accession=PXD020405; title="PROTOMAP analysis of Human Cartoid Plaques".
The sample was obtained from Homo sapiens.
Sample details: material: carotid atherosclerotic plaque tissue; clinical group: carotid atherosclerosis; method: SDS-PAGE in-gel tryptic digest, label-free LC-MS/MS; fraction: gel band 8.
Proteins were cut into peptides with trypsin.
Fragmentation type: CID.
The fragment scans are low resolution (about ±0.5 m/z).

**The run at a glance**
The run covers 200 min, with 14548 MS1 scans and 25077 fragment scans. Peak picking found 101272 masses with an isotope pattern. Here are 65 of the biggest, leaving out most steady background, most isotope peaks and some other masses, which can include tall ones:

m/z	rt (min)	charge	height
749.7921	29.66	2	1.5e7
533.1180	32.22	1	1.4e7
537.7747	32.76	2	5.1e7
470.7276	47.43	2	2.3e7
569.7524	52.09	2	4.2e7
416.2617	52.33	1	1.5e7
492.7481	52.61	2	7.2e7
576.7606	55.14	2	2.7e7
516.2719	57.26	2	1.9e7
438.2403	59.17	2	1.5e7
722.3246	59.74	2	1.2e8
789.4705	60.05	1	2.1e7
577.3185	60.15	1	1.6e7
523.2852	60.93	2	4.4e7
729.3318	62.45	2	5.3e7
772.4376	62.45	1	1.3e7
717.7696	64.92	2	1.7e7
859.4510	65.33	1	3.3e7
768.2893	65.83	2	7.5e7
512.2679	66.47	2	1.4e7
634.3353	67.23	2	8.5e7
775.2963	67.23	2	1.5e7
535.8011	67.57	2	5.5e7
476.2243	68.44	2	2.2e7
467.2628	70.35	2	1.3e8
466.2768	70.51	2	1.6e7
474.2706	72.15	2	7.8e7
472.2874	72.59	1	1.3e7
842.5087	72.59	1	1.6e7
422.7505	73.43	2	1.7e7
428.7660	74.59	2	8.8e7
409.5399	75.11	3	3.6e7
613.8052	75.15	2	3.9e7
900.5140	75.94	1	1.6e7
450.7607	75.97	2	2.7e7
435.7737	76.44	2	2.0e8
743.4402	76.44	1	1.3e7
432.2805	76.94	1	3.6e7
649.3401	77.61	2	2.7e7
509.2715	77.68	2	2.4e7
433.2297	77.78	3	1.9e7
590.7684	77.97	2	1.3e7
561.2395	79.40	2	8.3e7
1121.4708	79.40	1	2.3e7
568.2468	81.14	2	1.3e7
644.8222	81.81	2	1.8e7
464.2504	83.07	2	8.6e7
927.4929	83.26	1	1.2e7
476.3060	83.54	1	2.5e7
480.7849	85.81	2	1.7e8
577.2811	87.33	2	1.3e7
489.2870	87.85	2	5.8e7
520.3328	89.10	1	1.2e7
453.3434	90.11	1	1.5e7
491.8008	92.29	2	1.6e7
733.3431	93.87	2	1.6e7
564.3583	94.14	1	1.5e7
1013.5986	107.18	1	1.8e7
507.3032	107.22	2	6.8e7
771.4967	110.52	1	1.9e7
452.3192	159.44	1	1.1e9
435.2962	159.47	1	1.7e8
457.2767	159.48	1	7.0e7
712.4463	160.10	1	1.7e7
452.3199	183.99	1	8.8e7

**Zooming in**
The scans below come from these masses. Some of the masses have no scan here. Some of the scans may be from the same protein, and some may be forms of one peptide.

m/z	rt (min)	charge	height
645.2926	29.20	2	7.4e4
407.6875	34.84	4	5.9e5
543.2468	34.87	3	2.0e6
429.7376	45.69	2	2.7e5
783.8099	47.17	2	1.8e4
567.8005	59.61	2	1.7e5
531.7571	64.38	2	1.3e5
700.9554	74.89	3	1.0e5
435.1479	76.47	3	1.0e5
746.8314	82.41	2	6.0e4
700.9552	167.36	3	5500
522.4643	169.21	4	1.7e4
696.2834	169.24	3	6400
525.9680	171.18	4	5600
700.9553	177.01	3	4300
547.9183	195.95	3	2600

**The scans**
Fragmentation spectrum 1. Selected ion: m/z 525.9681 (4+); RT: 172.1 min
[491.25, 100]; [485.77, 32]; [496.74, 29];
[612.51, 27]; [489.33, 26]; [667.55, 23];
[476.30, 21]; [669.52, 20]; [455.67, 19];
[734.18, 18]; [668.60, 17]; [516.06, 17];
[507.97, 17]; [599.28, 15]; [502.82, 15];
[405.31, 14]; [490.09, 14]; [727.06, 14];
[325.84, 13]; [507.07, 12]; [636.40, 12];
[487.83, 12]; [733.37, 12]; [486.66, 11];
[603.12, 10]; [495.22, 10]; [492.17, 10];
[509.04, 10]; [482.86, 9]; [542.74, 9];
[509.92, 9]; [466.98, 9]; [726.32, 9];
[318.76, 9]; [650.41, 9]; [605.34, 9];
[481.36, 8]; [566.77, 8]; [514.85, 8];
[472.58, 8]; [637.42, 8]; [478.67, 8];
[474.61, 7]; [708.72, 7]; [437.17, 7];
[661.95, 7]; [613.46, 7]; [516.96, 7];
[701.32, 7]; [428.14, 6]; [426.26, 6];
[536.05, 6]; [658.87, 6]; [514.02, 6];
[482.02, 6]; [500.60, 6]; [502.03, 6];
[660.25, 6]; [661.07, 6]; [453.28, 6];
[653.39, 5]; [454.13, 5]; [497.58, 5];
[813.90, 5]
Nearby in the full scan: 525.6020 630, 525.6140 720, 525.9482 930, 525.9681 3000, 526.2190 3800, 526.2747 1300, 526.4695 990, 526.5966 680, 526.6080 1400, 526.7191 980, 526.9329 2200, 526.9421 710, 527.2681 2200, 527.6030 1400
Best match: VHTEC(+57.02)C(+57.02)HGDLLE(+14.02)C(+57.02)ADDR
Conf.: 30%
Lower-ranked matches: VHTE(+14.02)C(+57.02)C(+57.02)HGDLLEC(+57.02)ADDR - 20%; VHTEC(+57.02)C(+57.02)HGD(+14.02)LLEC(+57.02)ADDR - 20%; VHTEC(+57.02)C(+57.02)HGDLLEC(+57.02)AD(+14.02)DR - 10%
Protein: Albumin (ALB, P02768), if the peptide is right
Ions assigned for the first candidate: y3 +DDR = 405.31, y4 +A = 476.30, y5 +C(+57.02) = 636.40, b8(2+) = 491.25, b10(2+) +DL = 605.34, b12(2+) +LE(+14.02) = 733.37

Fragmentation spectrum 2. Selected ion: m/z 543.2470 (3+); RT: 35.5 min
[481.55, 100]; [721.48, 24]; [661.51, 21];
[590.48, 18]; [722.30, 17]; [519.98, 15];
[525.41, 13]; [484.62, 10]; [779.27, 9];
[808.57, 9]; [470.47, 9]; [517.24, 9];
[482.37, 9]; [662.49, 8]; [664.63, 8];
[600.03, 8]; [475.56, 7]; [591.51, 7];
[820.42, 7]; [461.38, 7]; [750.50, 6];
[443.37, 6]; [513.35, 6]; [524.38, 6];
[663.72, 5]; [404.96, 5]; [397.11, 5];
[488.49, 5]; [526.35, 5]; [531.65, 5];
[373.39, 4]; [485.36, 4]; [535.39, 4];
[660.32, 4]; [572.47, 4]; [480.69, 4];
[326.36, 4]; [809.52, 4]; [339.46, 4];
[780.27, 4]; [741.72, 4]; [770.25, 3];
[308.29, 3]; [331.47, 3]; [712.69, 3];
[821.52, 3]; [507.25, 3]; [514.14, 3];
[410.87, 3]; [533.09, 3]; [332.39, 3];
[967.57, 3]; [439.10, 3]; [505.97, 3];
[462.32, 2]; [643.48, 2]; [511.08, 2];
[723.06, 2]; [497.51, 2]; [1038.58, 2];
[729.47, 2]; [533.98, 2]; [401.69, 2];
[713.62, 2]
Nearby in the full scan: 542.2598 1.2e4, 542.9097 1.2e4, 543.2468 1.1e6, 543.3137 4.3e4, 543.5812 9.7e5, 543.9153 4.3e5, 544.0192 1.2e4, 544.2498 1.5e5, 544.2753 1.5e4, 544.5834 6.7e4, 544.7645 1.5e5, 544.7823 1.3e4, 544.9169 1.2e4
Best match: ADDKETC(+57.02)FAEEGKK
Conf.: 99%
Protein: Albumin (ALB, P02768)
Ions assigned: y4 = 461.38, y5 +E = 590.48, y6 +A = 661.51, y7 +F = 808.57, y7(2+) = 404.96, y9(2+) +TC(+57.02) = 535.39, y10(2+) +E = 600.03, y12(2+) +DK = 721.48, y12(3+) = 481.55, y13(2+) +D = 779.27, b6 = 660.32, b7 +C(+57.02) = 820.42, b7(2+) = 410.87, b8 +F = 967.57, b9 +A = 1038.58, y5-18 = 572.47, b8(2+) or y8(2+) = 484.62, b9(2+) or y13(3+) = 519.98, y4+i = 462.32, y5+i = 591.51, y6+i = 662.49, y7+i = 809.52, b7+i = 821.52

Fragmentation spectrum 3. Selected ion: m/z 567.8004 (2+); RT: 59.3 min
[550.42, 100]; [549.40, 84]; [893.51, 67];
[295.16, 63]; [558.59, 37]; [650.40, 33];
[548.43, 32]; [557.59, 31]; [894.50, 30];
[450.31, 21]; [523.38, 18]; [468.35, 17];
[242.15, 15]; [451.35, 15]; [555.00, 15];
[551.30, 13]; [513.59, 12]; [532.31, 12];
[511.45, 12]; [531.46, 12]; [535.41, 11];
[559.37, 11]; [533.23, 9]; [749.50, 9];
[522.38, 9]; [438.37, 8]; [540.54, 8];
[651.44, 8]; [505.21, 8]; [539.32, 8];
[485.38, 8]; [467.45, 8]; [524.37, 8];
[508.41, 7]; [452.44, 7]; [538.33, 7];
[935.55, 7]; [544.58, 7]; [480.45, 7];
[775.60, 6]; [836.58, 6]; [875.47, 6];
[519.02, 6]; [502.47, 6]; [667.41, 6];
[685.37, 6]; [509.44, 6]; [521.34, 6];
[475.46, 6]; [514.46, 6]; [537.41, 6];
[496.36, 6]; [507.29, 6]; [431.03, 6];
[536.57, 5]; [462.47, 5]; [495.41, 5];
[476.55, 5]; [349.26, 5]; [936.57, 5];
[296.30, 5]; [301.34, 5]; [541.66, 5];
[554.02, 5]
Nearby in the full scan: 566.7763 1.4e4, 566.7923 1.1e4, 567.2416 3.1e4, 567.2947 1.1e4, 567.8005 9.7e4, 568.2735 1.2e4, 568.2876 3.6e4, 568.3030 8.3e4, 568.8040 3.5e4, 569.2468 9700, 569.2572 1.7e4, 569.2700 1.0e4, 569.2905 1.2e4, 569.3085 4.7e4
Best match: LQGSVTVTC(+71.04)R
Conf.: 75%
Protein: Complement factor H-related protein 5 (CFHR5, Q9BXR6), if the peptide is right
Ions assigned: y2 +C(+71.04)R = 349.26, y3 +T = 450.31, y4 +V = 549.40, y5 +T = 650.40, y6 +V = 749.50, y7 +S = 836.58, y8 +G = 893.51, y9(2+) +Q = 511.45, b2 +LQ = 242.15, b5 +GSV = 485.38, b7 +TV = 685.37, y4-17 = 532.31, y8-18 = 875.47, y8-18(2+) = 438.37, b5-17 = 468.35, b7-18 = 667.41, parent-18(2+) = 558.59, y5+i = 651.44, y8+i = 894.50

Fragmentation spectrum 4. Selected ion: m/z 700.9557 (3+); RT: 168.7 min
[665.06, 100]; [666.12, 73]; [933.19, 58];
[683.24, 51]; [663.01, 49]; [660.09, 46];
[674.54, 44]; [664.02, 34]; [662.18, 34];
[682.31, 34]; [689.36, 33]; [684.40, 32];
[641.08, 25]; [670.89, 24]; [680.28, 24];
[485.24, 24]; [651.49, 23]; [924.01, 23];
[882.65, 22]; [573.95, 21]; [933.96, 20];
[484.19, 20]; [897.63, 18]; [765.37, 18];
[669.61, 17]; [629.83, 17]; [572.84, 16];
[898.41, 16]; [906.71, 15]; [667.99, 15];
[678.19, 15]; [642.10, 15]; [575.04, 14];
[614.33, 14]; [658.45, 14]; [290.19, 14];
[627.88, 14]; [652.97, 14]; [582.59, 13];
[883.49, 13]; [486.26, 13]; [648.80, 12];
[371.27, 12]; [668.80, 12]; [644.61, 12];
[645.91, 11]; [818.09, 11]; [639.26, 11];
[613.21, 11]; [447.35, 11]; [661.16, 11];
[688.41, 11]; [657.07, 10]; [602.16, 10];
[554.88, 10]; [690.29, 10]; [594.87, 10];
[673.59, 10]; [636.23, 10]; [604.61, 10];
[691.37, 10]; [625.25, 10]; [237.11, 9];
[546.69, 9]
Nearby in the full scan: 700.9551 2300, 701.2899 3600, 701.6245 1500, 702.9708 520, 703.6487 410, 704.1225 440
Best match: unidentified

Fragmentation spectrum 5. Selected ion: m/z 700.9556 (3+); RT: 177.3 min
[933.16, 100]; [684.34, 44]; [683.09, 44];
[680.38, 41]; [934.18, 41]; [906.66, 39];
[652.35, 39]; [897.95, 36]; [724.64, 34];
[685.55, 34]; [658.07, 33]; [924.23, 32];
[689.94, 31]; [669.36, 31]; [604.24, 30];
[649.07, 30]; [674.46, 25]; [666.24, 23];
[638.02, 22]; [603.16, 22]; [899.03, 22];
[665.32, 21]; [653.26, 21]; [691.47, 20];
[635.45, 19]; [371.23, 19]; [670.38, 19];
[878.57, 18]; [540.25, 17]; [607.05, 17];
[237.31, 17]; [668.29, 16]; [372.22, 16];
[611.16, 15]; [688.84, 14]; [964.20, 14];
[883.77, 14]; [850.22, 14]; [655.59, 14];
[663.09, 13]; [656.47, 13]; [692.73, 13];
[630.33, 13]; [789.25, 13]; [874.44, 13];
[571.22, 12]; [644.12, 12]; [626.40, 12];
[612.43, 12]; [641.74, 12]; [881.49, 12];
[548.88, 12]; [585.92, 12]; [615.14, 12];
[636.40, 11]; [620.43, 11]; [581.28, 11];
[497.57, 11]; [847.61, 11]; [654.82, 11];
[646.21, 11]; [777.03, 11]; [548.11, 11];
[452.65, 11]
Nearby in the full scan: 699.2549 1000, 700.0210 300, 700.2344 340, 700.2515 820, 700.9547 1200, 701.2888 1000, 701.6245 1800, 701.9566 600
Best match: no confident match

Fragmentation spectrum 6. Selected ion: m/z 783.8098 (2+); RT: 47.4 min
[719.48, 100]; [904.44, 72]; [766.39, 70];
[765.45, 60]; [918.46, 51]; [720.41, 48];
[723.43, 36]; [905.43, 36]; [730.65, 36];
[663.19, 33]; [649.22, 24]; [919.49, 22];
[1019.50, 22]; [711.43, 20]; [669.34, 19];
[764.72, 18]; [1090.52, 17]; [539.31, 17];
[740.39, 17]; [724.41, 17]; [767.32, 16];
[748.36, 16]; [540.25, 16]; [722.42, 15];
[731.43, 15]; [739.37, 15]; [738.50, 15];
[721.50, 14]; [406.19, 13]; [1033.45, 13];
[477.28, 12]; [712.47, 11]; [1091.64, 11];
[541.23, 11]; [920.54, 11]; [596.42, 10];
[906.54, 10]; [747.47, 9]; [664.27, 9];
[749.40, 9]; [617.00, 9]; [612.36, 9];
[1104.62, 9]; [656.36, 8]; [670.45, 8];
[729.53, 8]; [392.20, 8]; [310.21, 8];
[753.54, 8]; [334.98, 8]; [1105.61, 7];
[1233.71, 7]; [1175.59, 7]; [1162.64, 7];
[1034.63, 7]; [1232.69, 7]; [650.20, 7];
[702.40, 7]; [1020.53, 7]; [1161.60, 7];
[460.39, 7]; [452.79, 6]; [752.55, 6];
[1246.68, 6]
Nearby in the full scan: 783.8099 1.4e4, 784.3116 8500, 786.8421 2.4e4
Best match: no reliable match

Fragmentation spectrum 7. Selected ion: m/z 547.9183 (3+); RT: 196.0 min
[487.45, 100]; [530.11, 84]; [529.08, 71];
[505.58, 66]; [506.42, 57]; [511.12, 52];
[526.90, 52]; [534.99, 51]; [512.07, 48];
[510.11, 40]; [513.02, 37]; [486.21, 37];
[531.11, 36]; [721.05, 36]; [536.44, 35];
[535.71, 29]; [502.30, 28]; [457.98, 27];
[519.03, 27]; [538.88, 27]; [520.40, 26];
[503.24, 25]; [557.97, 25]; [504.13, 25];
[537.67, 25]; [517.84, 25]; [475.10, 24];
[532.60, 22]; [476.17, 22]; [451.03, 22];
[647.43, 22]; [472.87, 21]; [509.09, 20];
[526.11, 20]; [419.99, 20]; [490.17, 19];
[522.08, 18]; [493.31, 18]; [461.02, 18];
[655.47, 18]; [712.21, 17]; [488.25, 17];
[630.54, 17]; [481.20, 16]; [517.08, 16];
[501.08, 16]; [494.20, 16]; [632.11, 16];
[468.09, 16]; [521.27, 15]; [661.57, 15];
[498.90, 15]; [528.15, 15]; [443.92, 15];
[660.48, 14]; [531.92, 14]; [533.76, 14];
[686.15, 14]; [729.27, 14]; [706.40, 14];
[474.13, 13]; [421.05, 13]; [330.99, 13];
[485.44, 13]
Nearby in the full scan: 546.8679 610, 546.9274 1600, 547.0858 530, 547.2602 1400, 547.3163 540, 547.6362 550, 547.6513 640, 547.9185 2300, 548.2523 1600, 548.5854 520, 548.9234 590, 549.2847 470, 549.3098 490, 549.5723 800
Best match: unknown

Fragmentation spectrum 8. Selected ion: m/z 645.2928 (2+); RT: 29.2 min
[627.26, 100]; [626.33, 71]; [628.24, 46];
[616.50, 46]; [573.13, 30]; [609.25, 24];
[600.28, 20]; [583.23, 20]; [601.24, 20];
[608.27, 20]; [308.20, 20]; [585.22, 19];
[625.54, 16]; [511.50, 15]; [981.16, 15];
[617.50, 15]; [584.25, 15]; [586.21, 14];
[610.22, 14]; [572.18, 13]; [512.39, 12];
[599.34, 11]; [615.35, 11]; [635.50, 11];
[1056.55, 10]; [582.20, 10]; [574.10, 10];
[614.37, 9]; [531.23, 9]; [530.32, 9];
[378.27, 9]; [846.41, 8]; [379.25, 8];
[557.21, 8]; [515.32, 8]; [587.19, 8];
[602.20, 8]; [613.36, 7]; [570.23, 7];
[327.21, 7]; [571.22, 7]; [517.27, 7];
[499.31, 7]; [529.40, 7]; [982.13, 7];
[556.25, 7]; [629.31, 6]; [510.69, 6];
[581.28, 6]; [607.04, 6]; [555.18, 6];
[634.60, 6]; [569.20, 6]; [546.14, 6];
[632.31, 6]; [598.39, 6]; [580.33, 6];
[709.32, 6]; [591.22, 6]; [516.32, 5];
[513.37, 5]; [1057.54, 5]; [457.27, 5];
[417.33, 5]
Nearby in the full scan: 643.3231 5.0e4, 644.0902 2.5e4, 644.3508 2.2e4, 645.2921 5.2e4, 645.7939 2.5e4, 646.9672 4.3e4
Best match: GSSVIHC(+71.04)DADSK
Conf.: 35%
Protein: C4b-binding protein alpha chain (C4BPA, P04003), if the peptide is right
Ions assigned: y6 = 709.32, y7 +H = 846.41, y10(2+) +SVI = 573.13, y11(2+) +S = 616.50, b6 = 581.28, b10 = 1056.55, y5-18 = 517.27, b10+i = 1057.54

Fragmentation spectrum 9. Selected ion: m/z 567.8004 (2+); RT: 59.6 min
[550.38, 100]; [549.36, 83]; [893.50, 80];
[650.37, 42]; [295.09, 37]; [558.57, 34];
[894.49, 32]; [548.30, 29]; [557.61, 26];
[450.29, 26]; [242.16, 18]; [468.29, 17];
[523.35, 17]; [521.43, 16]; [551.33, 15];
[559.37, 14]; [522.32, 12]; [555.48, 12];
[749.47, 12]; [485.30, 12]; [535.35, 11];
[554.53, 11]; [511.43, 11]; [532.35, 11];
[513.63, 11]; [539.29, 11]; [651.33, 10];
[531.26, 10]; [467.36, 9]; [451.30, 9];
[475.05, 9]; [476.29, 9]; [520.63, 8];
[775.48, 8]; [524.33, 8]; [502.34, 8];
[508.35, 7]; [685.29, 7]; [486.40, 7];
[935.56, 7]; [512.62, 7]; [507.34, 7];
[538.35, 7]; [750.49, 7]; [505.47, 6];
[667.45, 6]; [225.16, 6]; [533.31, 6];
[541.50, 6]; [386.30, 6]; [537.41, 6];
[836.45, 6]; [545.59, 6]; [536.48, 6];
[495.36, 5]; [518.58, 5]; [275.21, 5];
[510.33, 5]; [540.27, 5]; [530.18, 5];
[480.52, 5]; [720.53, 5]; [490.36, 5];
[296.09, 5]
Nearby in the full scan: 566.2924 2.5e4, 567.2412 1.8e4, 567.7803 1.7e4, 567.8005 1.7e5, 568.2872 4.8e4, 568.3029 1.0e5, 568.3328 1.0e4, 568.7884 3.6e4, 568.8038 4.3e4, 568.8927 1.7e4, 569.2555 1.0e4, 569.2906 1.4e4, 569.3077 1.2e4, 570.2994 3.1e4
Best match: LQGSVTVTC(+71.04)R
Conf.: 70%
Protein: Complement factor H-related protein 5 (CFHR5, Q9BXR6), if the peptide is right
Ions assigned: y3 +TC(+71.04)R = 450.29, y4 +V = 549.36, y5 +T = 650.37, y6 +V = 749.47, y7 +S = 836.45, y8 +G = 893.50, y9(2+) +Q = 511.43, b2 +LQ = 242.16, b4 +GS = 386.30, b5 +V = 485.30, b7 +TV = 685.29, y4-18 = 531.26, y4-17 = 532.35, b2-17 = 225.16, b5-18 = 467.36, b5-17 = 468.29, b7-18 = 667.45, parent-18(2+) = 558.57, y3+i = 451.30, y5+i = 651.33, y6+i = 750.49, y8+i = 894.49

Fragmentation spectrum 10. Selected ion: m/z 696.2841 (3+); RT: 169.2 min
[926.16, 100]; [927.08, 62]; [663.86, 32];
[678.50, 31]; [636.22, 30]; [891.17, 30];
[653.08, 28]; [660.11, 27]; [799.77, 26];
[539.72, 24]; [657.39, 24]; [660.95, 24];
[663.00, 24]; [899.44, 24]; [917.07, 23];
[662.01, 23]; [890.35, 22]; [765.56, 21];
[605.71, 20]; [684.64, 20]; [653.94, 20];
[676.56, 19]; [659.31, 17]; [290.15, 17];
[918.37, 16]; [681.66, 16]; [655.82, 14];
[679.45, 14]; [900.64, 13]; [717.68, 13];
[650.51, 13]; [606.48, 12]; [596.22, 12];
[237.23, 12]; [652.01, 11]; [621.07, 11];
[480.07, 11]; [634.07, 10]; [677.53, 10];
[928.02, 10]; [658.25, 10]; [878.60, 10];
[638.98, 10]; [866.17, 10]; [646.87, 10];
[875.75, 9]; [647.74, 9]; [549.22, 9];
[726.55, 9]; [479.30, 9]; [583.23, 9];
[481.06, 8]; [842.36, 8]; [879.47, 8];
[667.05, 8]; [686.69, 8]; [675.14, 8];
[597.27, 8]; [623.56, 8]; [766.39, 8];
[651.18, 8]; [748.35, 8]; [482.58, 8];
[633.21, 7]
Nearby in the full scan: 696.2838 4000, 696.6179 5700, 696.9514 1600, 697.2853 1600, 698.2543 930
Best match: VHTEC(+57.02)C(+57.02)HGDLLEC(+57.02)ADDR
Conf.: 90%
Protein: Albumin (ALB, P02768)
Ions assigned: y2 +DR = 290.15, y5 +C(+57.02)AD = 636.22, y11(2+) = 651.18, y15(2+) = 926.16, b2 +VH = 237.23, b12(2+) = 726.55, b15(2+) +C(+57.02)AD = 899.44, y6-17 = 748.35

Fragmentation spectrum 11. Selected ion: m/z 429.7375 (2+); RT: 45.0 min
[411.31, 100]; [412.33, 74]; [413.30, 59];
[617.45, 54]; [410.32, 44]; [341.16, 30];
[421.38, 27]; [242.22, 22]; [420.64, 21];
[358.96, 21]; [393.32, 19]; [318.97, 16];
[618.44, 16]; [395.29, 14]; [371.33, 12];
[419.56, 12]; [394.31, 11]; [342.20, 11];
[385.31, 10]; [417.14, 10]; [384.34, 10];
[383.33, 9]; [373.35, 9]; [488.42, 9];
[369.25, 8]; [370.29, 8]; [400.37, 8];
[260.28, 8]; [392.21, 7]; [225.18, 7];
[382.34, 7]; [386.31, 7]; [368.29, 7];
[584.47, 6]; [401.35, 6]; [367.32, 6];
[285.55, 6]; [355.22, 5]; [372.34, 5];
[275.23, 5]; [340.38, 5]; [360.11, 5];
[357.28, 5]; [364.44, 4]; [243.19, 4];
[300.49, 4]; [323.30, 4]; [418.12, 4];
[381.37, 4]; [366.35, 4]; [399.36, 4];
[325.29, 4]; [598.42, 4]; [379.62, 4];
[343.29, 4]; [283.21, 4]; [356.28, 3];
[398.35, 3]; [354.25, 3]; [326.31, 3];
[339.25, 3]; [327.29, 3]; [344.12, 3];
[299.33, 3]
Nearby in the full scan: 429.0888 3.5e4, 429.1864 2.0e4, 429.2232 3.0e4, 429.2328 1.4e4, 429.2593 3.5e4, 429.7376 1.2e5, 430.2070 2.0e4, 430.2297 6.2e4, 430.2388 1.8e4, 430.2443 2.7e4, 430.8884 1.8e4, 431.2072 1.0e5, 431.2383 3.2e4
Best match: LEQEVAR(+14.02)
Conf.: 35%
Protein: Rootletin (CROCC, Q5TZA2) (or a close relative), if the peptide is right
Ions assigned: y2 +AR(+14.02) = 260.28, y4 +EV = 488.42, y6(2+) +EQ = 373.35, b3 +LEQ = 371.33, y2-18 = 242.22, y5-18 = 598.42, b2-18 = 225.18, b3-17 = 354.25

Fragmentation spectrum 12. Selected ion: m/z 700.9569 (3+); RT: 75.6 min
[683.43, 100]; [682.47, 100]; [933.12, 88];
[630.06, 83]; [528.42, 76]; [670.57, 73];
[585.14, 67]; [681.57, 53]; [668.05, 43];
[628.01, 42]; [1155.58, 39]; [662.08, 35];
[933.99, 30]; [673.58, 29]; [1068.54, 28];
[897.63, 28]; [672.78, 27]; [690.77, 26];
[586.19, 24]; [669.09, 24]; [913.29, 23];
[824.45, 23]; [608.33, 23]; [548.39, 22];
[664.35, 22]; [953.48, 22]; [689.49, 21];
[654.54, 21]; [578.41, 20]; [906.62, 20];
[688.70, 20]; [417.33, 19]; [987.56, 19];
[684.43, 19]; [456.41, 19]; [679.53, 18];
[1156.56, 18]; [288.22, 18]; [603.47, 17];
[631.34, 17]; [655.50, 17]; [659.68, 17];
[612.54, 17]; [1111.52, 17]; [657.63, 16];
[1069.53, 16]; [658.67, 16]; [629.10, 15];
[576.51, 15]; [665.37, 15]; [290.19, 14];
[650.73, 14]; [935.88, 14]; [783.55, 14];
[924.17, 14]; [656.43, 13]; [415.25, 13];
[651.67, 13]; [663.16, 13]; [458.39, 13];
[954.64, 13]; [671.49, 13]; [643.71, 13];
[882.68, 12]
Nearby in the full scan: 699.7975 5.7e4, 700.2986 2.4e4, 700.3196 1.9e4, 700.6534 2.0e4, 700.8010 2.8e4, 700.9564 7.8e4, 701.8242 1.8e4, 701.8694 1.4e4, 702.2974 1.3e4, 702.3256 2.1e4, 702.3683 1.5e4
Best match: unidentified

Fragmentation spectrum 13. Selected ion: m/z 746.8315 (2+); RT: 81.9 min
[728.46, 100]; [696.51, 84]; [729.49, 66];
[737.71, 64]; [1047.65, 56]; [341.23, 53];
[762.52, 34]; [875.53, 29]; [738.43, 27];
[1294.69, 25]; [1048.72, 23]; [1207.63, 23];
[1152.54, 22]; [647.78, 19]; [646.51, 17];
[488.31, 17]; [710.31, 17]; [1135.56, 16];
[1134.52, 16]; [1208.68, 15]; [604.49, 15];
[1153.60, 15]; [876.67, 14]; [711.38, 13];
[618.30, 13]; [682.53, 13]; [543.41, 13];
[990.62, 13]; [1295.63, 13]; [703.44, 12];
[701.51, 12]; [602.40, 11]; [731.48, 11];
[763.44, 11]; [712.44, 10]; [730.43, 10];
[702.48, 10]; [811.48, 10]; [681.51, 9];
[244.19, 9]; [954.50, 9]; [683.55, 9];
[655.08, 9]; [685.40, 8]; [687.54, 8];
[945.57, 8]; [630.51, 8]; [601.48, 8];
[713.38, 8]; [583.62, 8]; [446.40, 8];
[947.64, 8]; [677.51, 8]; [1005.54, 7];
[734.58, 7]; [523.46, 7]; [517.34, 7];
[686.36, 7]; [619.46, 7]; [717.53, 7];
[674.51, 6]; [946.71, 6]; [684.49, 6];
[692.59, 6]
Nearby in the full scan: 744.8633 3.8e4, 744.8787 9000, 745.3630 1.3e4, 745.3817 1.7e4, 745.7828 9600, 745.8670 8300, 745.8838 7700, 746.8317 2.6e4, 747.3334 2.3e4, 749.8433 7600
Best match: TPSC(+57.02)GDIC(+57.02)NFPPK
Conf.: 99%
Protein: C4b-binding protein alpha chain (C4BPA, P04003)
Ions assigned: y2 +PK = 244.19, y3 +P = 341.23, y4 +F = 488.31, y5 +N = 602.40, y6 +C(+57.02) = 762.52, y7 +I = 875.53, y8 +D = 990.62, y9 +G = 1047.65, y10 +C(+57.02) = 1207.63, y10(2+) = 604.49, y11 +S = 1294.69, y11(2+) = 647.78, y12(2+) +P = 696.51, b4 = 446.40, b6 +GD = 618.30, b7 +I = 731.48, b9 +C(+57.02)N = 1005.54, b10 +F = 1152.54, b10-18 = 1134.52, b10-17 = 1135.56, a7 = 703.44, parent-18(2+) = 737.71, b6+i = 619.46, y6+i = 763.44, y7+i = 876.67, y9+i = 1048.72, b10+i = 1153.60, y10+i = 1208.68, y11+i = 1295.63

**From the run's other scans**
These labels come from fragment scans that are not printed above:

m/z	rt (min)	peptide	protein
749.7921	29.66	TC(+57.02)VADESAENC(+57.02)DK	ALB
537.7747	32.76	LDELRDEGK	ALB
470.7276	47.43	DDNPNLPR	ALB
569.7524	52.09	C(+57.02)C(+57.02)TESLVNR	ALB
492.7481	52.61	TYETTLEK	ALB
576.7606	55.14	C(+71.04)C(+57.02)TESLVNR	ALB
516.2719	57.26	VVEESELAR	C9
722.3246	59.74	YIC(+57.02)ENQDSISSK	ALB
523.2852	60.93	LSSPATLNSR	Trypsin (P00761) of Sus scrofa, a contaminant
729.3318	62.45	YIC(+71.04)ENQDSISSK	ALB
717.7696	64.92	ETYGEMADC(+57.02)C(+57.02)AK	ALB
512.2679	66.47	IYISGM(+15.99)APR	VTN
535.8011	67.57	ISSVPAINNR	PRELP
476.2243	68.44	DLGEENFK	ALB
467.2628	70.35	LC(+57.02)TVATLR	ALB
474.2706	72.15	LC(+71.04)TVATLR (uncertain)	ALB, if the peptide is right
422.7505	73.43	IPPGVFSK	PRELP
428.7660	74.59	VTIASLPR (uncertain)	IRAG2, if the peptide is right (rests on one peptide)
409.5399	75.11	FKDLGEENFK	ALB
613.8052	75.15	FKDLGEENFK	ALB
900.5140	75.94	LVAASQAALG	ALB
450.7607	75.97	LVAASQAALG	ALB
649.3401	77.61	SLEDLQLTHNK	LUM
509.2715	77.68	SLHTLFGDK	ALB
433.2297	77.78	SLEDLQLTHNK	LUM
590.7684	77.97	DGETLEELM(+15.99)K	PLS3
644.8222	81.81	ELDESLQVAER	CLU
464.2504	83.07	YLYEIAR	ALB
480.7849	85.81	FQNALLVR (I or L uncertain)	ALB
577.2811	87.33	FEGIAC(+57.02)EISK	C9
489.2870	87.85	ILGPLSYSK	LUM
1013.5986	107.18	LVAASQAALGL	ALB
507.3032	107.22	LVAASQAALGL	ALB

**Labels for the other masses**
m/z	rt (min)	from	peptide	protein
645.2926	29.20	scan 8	GSSVIHC(+71.04)DADSK (only a guess)	C4BPA, if the peptide is right
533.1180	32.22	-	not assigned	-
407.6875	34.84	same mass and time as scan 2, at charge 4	ADDKETC(+57.02)FAEEGKK	ALB
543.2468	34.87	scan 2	ADDKETC(+57.02)FAEEGKK	ALB
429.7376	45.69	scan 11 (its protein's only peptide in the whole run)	LEQEVAR(+14.02) (only a guess)	CROCC (or a close relative), if the peptide is right (rests on one peptide)
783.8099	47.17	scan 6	not assigned	-
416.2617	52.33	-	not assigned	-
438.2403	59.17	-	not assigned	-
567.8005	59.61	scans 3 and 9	LQGSVTVTC(+71.04)R (uncertain)	CFHR5, if the peptide is right
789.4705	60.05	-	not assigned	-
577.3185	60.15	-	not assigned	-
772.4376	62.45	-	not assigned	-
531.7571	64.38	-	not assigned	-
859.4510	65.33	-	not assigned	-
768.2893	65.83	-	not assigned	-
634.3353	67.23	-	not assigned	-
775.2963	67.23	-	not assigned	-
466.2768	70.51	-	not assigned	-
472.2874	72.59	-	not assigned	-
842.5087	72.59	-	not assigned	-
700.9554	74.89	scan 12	not assigned	-
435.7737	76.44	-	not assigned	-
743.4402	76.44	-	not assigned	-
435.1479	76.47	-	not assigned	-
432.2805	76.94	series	probably an ethoxylated polymer, one of a series with steps of C2H4O	-
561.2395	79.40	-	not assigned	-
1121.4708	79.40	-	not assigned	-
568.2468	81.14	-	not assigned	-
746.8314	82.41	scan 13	TPSC(+57.02)GDIC(+57.02)NFPPK	C4BPA
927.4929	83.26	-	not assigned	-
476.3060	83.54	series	probably an ethoxylated polymer, one of a series with steps of C2H4O	-
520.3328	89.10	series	probably an ethoxylated polymer, one of a series with steps of C2H4O	-
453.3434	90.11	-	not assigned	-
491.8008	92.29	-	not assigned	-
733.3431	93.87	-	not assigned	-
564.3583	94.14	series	probably an ethoxylated polymer, one of a series with steps of C2H4O	-
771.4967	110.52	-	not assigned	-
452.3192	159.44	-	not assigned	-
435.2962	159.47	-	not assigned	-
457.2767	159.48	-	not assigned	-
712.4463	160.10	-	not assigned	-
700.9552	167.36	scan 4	not assigned	-
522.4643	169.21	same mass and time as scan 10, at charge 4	VHTEC(+57.02)C(+57.02)HGDLLEC(+57.02)ADDR	ALB
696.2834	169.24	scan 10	VHTEC(+57.02)C(+57.02)HGDLLEC(+57.02)ADDR	ALB
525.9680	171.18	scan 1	VHTEC(+57.02)C(+57.02)HGDLLE(+14.02)C(+57.02)ADDR (only a guess)	ALB, if the peptide is right
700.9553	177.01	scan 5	not assigned	-
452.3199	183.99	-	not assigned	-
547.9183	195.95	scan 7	not assigned	-

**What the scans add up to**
- Scans 2 and 10: 2 peptides of Albumin (ALB, P02768). These scans cover residues 265-281 and 585-598 of its 609 residues. Scan 1 may belong here too.